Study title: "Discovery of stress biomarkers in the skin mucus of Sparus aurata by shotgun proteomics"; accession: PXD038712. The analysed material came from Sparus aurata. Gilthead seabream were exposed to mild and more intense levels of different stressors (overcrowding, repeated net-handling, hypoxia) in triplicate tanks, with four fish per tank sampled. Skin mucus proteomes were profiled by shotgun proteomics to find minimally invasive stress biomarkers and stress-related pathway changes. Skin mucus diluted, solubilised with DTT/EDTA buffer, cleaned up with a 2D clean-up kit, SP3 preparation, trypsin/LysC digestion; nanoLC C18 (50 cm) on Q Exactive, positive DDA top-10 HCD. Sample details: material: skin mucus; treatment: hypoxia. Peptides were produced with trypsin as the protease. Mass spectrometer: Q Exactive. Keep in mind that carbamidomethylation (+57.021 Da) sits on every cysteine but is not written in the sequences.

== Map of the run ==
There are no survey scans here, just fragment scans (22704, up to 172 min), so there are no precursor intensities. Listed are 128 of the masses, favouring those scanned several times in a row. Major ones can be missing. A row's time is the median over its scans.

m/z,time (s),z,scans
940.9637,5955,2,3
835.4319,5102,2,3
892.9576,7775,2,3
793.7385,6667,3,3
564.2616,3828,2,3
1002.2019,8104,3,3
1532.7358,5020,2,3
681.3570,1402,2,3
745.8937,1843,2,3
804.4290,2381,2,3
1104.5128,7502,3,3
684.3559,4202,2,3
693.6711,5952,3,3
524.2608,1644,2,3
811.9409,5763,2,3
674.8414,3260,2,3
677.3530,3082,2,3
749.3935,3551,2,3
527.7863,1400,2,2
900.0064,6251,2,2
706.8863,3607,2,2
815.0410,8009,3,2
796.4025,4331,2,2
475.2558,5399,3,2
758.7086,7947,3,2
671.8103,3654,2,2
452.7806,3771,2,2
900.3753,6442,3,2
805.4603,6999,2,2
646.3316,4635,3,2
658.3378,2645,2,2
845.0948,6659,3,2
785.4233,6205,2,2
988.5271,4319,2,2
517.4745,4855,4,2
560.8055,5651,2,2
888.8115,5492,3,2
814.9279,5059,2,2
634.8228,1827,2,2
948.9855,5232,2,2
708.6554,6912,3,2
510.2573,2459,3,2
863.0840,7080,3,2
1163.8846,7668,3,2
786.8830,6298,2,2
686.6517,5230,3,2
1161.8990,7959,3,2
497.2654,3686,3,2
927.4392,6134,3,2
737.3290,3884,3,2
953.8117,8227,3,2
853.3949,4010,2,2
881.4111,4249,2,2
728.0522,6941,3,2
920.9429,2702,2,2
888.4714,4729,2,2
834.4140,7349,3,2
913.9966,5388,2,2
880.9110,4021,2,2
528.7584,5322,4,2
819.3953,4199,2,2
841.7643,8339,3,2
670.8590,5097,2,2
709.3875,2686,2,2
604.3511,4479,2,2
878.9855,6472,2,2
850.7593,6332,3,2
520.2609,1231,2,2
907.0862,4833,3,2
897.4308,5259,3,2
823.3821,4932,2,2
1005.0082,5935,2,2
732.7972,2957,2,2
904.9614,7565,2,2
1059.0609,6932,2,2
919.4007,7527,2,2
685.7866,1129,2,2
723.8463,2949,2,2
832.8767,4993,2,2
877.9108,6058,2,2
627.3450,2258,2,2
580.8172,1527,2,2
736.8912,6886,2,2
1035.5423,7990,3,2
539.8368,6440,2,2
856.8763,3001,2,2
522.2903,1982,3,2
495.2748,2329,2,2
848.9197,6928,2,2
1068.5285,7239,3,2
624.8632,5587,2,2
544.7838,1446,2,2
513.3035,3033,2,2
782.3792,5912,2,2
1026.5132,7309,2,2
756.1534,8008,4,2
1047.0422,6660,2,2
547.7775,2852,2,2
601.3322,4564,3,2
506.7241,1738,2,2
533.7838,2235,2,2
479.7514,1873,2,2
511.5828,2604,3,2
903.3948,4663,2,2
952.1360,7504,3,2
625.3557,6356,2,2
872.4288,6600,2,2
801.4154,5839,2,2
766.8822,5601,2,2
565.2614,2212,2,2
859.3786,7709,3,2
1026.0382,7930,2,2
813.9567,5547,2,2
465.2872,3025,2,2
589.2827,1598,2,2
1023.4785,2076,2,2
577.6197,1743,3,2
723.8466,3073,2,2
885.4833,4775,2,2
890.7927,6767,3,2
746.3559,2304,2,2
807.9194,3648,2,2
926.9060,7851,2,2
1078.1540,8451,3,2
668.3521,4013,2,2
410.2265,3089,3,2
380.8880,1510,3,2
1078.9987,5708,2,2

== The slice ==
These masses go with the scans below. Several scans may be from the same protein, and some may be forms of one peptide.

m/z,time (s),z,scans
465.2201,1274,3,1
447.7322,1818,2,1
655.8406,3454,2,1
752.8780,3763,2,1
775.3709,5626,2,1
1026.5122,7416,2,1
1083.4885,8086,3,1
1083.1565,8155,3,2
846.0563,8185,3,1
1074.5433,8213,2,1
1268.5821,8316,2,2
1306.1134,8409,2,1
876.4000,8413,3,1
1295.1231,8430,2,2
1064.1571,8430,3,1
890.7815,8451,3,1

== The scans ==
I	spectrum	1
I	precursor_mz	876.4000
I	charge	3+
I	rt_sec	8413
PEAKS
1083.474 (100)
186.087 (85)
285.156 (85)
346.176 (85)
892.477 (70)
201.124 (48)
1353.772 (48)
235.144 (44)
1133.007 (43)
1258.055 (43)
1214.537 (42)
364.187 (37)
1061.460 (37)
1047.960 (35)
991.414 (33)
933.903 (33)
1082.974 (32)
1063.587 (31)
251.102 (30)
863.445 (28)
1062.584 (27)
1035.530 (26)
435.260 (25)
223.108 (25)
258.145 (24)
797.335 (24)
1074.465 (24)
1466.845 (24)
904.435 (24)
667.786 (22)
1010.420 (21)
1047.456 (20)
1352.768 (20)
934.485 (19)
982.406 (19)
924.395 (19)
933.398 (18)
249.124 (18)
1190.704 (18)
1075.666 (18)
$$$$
Match: LSYVALDFEQEMQTAAQSSTLEK with a calcium ion in place of two protons (+37.947 Da) (unlocalised) 40%
Source protein: Actin, non-muscle 6.2 (LOC115581364, A0A671UDE5), if the peptide is right
Fragment assignments:
201.124 b2
258.145 y2-H2O
346.176 b3-H2O
364.187 b3
863.445 y8
924.395 y16-H2O²⁺
933.398 y16²⁺
933.903 y16²⁺ isotope
934.485 y9
982.406 y17-NH3²⁺
1035.530 y10
1047.456 y18²⁺
1047.960 y18²⁺ isotope
1074.465 y19-NH3²⁺
1082.974 y19²⁺

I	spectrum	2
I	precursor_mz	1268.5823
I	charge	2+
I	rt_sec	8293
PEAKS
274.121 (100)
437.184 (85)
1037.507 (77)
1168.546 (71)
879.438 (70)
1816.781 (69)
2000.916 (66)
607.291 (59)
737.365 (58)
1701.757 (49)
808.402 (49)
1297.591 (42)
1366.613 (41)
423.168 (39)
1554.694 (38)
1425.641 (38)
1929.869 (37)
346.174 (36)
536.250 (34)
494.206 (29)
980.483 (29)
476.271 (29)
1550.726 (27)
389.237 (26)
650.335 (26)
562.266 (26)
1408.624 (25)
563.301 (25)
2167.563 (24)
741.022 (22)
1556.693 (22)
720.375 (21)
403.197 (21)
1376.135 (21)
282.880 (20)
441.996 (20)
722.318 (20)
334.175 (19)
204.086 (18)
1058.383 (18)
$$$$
Match: LCYVALDFEQEMGTAASSSSLEK 99%
Source protein: a variant or close relative of Actin, non-muscle 6.2 (LOC115581364, A0A671UDE5)
Fragment assignments:
274.121 b2
334.175 int(YVA)
389.237 y3
423.168 int(CYV)
437.184 b3
476.271 y4
494.206 int(CYVA)
536.250 b4
563.301 y5
607.291 b5
650.335 y6
720.375 b6
737.365 y7
808.402 y8
879.438 y9
980.483 y10
1037.507 y11
1168.546 y12
1297.591 y13
1408.624 y14-NH3
1425.641 y14
1554.694 y15
1701.757 y16
1816.781 y17
1929.869 y18
2000.916 y19

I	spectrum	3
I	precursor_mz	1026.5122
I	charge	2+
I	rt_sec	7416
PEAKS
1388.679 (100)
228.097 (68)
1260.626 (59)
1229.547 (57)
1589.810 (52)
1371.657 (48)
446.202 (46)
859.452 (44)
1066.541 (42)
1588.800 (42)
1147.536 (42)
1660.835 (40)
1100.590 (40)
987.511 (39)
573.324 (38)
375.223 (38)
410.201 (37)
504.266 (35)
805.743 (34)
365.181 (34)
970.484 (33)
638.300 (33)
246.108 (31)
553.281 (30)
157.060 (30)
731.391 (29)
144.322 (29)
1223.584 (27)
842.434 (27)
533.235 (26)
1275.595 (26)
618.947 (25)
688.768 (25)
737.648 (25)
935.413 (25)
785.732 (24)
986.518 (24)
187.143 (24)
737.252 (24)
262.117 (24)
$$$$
Match: SSAFASIQCLQQNLEEVK 90%
Source protein: Keratin 99 (LOC115581206, A0A671TU92) (or a close relative)
Fragment assignments:
157.060 b2-H2O
228.097 b3-H2O
246.108 b3
375.223 y3
446.202 b5-H2O
504.266 y4
533.235 b6-H2O
731.391 y6
859.452 y7
970.484 y8-NH3
987.511 y8
1100.590 y9
1260.626 y10
1371.657 y11-NH3
1388.679 y11
1588.800 y13
1589.810 y13 isotope

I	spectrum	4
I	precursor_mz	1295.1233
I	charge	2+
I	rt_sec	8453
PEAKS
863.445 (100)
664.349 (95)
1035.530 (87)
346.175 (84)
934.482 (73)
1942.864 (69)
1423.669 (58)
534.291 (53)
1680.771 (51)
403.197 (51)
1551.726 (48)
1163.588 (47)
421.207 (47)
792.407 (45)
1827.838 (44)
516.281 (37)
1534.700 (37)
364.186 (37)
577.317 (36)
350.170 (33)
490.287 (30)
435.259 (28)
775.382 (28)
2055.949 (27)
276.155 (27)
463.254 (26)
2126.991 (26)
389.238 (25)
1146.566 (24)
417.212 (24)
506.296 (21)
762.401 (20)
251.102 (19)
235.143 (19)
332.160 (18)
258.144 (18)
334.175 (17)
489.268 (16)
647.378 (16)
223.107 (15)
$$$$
Match: LSYVALDFEQEMQTAAQSSTLEK 99%
Source protein: Actin, non-muscle 6.2 (LOC115581364, A0A671UDE5)
Fragment assignments:
223.107 int(SY-CO)
251.102 int(SY)
258.144 y2-H2O
276.155 y2
332.160 int(SYV-H2O)
334.175 int(YVA)
346.175 b3-H2O
350.170 int(SYV)
364.186 b3
389.238 y3
421.207 int(SYVA)
435.259 a4
463.254 b4
490.287 y4
506.296 a5
516.281 b5-H2O
534.291 b5
577.317 y5
647.378 b6
664.349 y6
762.401 b7
775.382 y7-NH3
792.407 y7
863.445 y8
934.482 y9
1035.530 y10
1146.566 y11-NH3
1163.588 y11
1423.669 y13
1534.700 y14-NH3
1551.726 y14
1680.771 y15
1827.838 y16
1942.864 y17
2055.949 y18
2126.991 y19

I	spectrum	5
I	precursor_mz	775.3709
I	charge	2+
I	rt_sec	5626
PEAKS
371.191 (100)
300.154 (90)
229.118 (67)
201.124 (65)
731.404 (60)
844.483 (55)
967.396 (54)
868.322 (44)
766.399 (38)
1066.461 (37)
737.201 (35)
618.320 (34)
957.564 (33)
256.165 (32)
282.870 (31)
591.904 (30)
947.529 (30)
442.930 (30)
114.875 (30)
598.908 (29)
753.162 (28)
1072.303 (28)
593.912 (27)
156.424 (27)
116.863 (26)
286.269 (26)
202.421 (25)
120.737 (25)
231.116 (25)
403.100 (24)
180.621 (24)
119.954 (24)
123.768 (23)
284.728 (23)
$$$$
Match: DIAALVVDNGSGMCK 90%
Source protein: Actin, non-muscle 6.2 (LOC115581364, A0A671UDE5)
Fragment assignments:
201.124 a2
229.118 b2
256.165 int(IAA)
300.154 b3
371.191 b4
868.322 y8
967.396 y9
1066.461 y10

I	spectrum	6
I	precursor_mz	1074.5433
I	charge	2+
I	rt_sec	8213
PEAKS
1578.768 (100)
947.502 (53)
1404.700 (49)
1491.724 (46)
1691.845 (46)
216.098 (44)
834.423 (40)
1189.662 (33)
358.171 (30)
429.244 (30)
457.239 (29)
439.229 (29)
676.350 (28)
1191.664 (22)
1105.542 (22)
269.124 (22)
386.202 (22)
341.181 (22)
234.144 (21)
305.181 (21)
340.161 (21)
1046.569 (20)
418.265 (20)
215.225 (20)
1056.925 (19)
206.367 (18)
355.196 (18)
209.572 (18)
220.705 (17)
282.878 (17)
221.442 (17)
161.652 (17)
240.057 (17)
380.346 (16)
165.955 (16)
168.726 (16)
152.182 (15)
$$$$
Match: AASGAVLSSGDWVLSAEELASK 99%
Source protein: Kynurenine--oxoglutarate transaminase 3 (KYAT1, A0A671W3U3)
Fragment assignments:
216.098 int(ASG)
234.144 y2
269.124 b4-H2O
305.181 y3
340.161 b5-H2O
358.171 b5
418.265 y4
429.244 a6
439.229 b6-H2O
457.239 b6
676.350 y6
834.423 y8
947.502 y9
1046.569 y10
1404.700 y13
1491.724 y14
1578.768 y15
1691.845 y16

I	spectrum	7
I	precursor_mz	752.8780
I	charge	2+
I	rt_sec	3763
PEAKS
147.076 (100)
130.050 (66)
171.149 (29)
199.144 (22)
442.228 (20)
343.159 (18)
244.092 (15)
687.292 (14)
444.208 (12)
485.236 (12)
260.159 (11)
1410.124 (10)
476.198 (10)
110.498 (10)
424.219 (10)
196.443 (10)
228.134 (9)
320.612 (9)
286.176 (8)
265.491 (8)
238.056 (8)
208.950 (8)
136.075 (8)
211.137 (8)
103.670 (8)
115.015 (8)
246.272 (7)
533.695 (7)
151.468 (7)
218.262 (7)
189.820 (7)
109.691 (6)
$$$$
Match: VVSSSVDTQVQDIQ 90%
Source protein: Keratin 99 (LOC115581206, A0A671TU92) (or a close relative)
Fragment assignments:
130.050 y1-NH3
147.076 y1
171.149 a2
199.144 b2
228.134 int(QV)
244.092 int(QD)
260.159 y2
286.176 b3
343.159 int(VQD)
442.228 b5-H2O
444.208 int(VDTQ)
485.236 y4-H2O

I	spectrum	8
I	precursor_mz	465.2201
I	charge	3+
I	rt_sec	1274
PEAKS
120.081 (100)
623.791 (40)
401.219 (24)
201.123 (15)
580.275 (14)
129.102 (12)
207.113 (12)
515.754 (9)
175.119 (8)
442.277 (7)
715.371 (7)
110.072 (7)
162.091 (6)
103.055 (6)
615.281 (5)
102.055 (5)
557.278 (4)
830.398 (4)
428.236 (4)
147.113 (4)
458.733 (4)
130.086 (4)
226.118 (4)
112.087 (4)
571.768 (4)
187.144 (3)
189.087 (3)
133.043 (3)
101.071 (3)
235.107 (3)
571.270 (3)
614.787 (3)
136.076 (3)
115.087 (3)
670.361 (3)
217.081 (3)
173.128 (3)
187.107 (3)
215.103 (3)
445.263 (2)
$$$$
Match: FSENDNLENRR 99%
Source protein: Poly [ADP-ribose] polymerase (PARP3, A0A671UE98)
Fragment assignments:
102.055 imm. E
112.087 imm. R-NH3
120.081 imm. F
175.119 y1
189.087 int(SE-CO)
207.113 a2
217.081 int(SE)
235.107 b2
401.219 y6²⁺
428.236 y3-NH3
445.263 y3
458.733 y7²⁺
515.754 y8²⁺
557.278 y4-NH3
571.270 y9-H2O²⁺
571.768 y9-H2O²⁺ isotope
580.275 y9²⁺
614.787 y10-H2O²⁺
615.281 y10-NH3²⁺
623.791 y10²⁺
670.361 y5-NH3

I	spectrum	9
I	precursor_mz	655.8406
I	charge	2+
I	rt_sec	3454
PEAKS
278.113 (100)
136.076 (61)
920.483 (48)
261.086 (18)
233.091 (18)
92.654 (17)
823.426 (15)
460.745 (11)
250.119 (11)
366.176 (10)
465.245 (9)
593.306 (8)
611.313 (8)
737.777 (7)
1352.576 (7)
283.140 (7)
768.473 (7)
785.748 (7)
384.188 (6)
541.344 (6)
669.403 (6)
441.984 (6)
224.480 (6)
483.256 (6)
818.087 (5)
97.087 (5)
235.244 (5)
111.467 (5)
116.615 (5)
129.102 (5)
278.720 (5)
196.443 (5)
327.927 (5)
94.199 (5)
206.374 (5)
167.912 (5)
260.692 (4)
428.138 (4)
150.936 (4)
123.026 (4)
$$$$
Match: YNIPGGATVQYK 90%
Source protein: peptidylprolyl isomerase (FKBP4, A0A671VQE1)
Fragment assignments:
129.102 y1-H2O
136.076 imm. Y
250.119 a2
261.086 b2-NH3
278.113 b2
283.140 int(PGGA)
384.188 int(PGGAT)
460.745 y9²⁺
483.256 int(PGGATV)
823.426 y8
920.483 y9

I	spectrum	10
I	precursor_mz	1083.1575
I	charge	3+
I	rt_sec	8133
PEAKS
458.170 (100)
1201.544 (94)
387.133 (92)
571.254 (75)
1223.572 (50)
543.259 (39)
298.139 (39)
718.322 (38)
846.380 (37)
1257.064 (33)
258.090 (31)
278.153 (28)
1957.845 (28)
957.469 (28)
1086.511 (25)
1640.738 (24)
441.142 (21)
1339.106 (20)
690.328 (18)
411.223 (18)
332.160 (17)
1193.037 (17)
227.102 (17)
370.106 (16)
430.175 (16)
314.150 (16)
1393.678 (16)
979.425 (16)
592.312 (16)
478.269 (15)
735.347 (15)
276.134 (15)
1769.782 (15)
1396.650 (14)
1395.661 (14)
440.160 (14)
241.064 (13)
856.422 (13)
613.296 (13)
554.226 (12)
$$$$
Match: CPEALFQPSFLGMESCGIHETTYNSIMK 99%
Source protein: a variant or close relative of Actin, non-muscle 6.2 (LOC115581364, A0A671UDE5)
Fragment assignments:
227.102 int(PE)
258.090 b2
276.134 int(FQ)
278.153 y2
298.139 int(PEA)
314.150 int(PSF-H2O)
332.160 int(PSF)
387.133 b3
411.223 int(PEAL)
430.175 a4
440.160 b4-H2O
458.170 b4
478.269 y4
543.259 a5
571.254 b5
592.312 y5
690.328 a6
718.322 b6
846.380 b7
856.422 y7
957.469 y8
979.425 y17²⁺
1086.511 y9
1193.037 y21-NH3²⁺
1201.544 y21²⁺
1223.572 y10
1257.064 y22-NH3²⁺
1339.106 y23²⁺
1393.678 y12
1395.661 y24²⁺
1640.738 y14
1769.782 y15
1957.845 y17

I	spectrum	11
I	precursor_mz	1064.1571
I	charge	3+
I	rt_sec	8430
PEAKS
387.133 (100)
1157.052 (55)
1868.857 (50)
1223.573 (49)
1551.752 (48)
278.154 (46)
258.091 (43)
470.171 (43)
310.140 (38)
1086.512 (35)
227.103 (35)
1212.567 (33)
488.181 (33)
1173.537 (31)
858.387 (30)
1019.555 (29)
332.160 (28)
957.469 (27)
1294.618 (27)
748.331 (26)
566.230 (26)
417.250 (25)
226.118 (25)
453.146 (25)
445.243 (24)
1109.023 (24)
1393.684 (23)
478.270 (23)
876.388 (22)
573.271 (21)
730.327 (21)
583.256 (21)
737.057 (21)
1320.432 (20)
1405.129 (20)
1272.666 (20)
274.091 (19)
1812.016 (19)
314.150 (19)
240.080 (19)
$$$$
Match: CPETVFQPSFIGM[Oxidation]ESAGIHETTYNSIMK 90%
Source protein: a variant or close relative of Actin, non-muscle 6.2 (LOC115581364, A0A671UDE5)
Fragment assignments:
240.080 b2-H2O
258.091 b2
278.154 y2
314.150 int(PSF-H2O)
332.160 int(PSF)
387.133 b3
445.243 int(PSFI)
470.171 b4-H2O
478.270 y4
488.181 b4
957.469 y8
1086.512 y9
1223.573 y10
1393.684 y12
1551.752 y14

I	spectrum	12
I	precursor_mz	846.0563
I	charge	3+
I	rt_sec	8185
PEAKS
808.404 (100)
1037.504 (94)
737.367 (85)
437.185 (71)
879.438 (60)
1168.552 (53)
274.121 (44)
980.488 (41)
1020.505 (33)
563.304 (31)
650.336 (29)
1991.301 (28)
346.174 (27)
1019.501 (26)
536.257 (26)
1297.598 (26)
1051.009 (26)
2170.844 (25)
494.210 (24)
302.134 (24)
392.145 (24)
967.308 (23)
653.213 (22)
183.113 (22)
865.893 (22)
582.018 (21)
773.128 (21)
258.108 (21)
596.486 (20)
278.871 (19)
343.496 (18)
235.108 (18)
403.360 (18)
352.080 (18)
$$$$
Same neutral mass as scan 2, at another charge, but 2 min earlier. Recurring here: that scan's y6, y7, y8, y9, y10, y11, y12 and y13.
Match: LCYVALDFEQEMGTAASSSSLEK 99%
Source protein: a variant or close relative of Actin, non-muscle 6.2 (LOC115581364, A0A671UDE5)
Fragment assignments:
258.108 int(EQ)
274.121 b2
392.145 int(DFE)
437.185 b3
494.210 int(CYVA)
536.257 b4
563.304 y5
650.336 y6
737.367 y7
808.404 y8
879.438 y9
980.488 y10
1019.501 y11-H2O
1020.505 y11-H2O isotope
1037.504 y11
1168.552 y12
1297.598 y13

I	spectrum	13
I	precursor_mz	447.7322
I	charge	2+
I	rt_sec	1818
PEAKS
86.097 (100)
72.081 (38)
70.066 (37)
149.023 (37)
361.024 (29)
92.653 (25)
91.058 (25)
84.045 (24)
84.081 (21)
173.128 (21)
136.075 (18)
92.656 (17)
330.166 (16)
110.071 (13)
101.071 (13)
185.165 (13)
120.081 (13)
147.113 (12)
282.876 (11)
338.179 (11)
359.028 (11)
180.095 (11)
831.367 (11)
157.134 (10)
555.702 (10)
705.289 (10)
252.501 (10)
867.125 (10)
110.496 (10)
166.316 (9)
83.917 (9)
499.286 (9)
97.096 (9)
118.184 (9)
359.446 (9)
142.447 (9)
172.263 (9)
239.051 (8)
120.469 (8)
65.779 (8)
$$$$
Match: none found

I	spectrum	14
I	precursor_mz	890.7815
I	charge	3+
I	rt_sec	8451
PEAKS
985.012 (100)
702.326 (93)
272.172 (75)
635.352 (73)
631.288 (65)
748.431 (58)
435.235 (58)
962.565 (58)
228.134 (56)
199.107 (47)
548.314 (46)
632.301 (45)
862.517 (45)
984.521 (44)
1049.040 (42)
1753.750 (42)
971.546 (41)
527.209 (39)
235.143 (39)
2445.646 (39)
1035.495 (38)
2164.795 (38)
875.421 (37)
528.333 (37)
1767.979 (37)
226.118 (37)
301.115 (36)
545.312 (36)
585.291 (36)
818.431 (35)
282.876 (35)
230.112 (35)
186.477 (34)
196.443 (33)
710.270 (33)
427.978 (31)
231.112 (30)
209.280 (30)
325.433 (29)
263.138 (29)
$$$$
Match: VYVQMNSNVPEGQDFTLLSLYPR 90%
Source protein: UBX domain protein 1 (ubxn1, A0A671WJR7)
Fragment assignments:
235.143 a2
263.138 b2
272.172 y2
301.115 int(GQD)
435.235 y3
527.209 int(PEGQD)
548.314 y4
635.352 y5
748.431 y6
818.431 y14²⁺
962.565 y8
1035.495 b9

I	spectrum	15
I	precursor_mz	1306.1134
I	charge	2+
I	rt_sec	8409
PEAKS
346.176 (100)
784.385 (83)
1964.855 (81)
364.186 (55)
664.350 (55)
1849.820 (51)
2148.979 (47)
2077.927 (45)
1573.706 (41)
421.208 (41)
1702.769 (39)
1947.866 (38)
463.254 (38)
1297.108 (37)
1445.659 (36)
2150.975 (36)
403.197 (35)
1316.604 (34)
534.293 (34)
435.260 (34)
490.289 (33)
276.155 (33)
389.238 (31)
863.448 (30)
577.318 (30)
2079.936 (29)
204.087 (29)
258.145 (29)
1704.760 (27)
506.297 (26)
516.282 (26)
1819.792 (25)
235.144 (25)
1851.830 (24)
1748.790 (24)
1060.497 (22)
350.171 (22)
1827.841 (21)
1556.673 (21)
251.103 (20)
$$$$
Match: not identified

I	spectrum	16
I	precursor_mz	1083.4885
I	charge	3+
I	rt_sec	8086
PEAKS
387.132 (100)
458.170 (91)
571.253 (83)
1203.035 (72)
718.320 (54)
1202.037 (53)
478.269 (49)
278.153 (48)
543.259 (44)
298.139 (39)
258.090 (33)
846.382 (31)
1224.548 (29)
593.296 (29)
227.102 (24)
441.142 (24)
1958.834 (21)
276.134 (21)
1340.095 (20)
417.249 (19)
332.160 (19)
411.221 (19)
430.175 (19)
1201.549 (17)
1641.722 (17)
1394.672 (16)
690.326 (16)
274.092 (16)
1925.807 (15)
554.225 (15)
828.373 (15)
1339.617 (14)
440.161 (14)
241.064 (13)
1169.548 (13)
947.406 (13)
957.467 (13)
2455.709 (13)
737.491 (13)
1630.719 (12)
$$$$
Compared with scan 10, the neutral mass is about 0.99 Da heavier. The peaks in common include that scan's b2, b3, b4, b5, b6, b7, y2 and y4. Moved by the same mass: that scan's y5 to 593.296, y10 to 1224.548, y12 to 1394.672, y14 to 1641.722, y17 to 1958.834.
Match: CPEALFQPSFLGMESCGIHETTYN[Deamidated]SIMK 90%
Source protein: a variant or close relative of Actin, non-muscle 6.2 (LOC115581364, A0A671UDE5)
Fragment assignments:
227.102 int(PE)
258.090 b2
276.134 int(FQ)
278.153 y2
298.139 int(PEA)
332.160 int(PSF)
387.132 b3
411.221 int(PEAL)
430.175 a4
440.161 b4-H2O
458.170 b4
478.269 y4
543.259 a5
571.253 b5
593.296 y5
690.326 a6
718.320 b6
828.373 b7-H2O
846.382 b7
1202.037 y21²⁺
1224.548 y10
1394.672 y12
1641.722 y14
1958.834 y17

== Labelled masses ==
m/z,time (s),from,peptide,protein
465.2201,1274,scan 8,FSENDNLENRR,PARP3
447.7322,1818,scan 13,unlabelled,-
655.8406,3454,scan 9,YNIPGGATVQYK,FKBP4
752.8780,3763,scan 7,VVSSSVDTQVQDIQ,Keratin 99 (A0A671TU92) (or a close relative)
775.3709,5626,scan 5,DIAALVVDNGSGMCK,"Actin, non-muscle 6.2 (A0A671UDE5)"
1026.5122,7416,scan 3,SSAFASIQCLQQNLEEVK,Keratin 99 (A0A671TU92) (or a close relative)
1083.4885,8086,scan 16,CPEALFQPSFLGMESCGIHETTYN[Deamidated]SIMK,"a variant or close relative of Actin, non-muscle 6.2 (A0A671UDE5)"
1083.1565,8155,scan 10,CPEALFQPSFLGMESCGIHETTYNSIMK,"a variant or close relative of Actin, non-muscle 6.2 (A0A671UDE5)"
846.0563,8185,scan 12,LCYVALDFEQEMGTAASSSSLEK,"a variant or close relative of Actin, non-muscle 6.2 (A0A671UDE5)"
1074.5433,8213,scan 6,AASGAVLSSGDWVLSAEELASK,KYAT1
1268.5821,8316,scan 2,LCYVALDFEQEMGTAASSSSLEK,"a variant or close relative of Actin, non-muscle 6.2 (A0A671UDE5)"
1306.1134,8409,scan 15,unlabelled,-
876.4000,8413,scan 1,"LSYVALDFEQEMQTAAQSSTLEK and a calcium ion in place of two protons (+37.947 Da), position not fixed by the fragments (only a guess)","Actin, non-muscle 6.2 (A0A671UDE5), if the peptide is right"
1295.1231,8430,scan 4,LSYVALDFEQEMQTAAQSSTLEK,"Actin, non-muscle 6.2 (A0A671UDE5)"
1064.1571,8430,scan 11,CPETVFQPSFIGM[Oxidation]ESAGIHETTYNSIMK,"a variant or close relative of Actin, non-muscle 6.2 (A0A671UDE5)"
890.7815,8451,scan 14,VYVQMNSNVPEGQDFTLLSLYPR,ubxn1

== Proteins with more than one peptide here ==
- Scans 2, 4, 5, 10, 11, 12 and 16: 5 peptides of Actin, non-muscle 6.2 (LOC115581364, A0A671UDE5) or of its close relatives. Scan 1 may belong here too.
- Scans 3 and 7: 2 peptides of Keratin 99 (LOC115581206, A0A671TU92). These scans cover residues 398-415 and 511-524 of its 524 residues.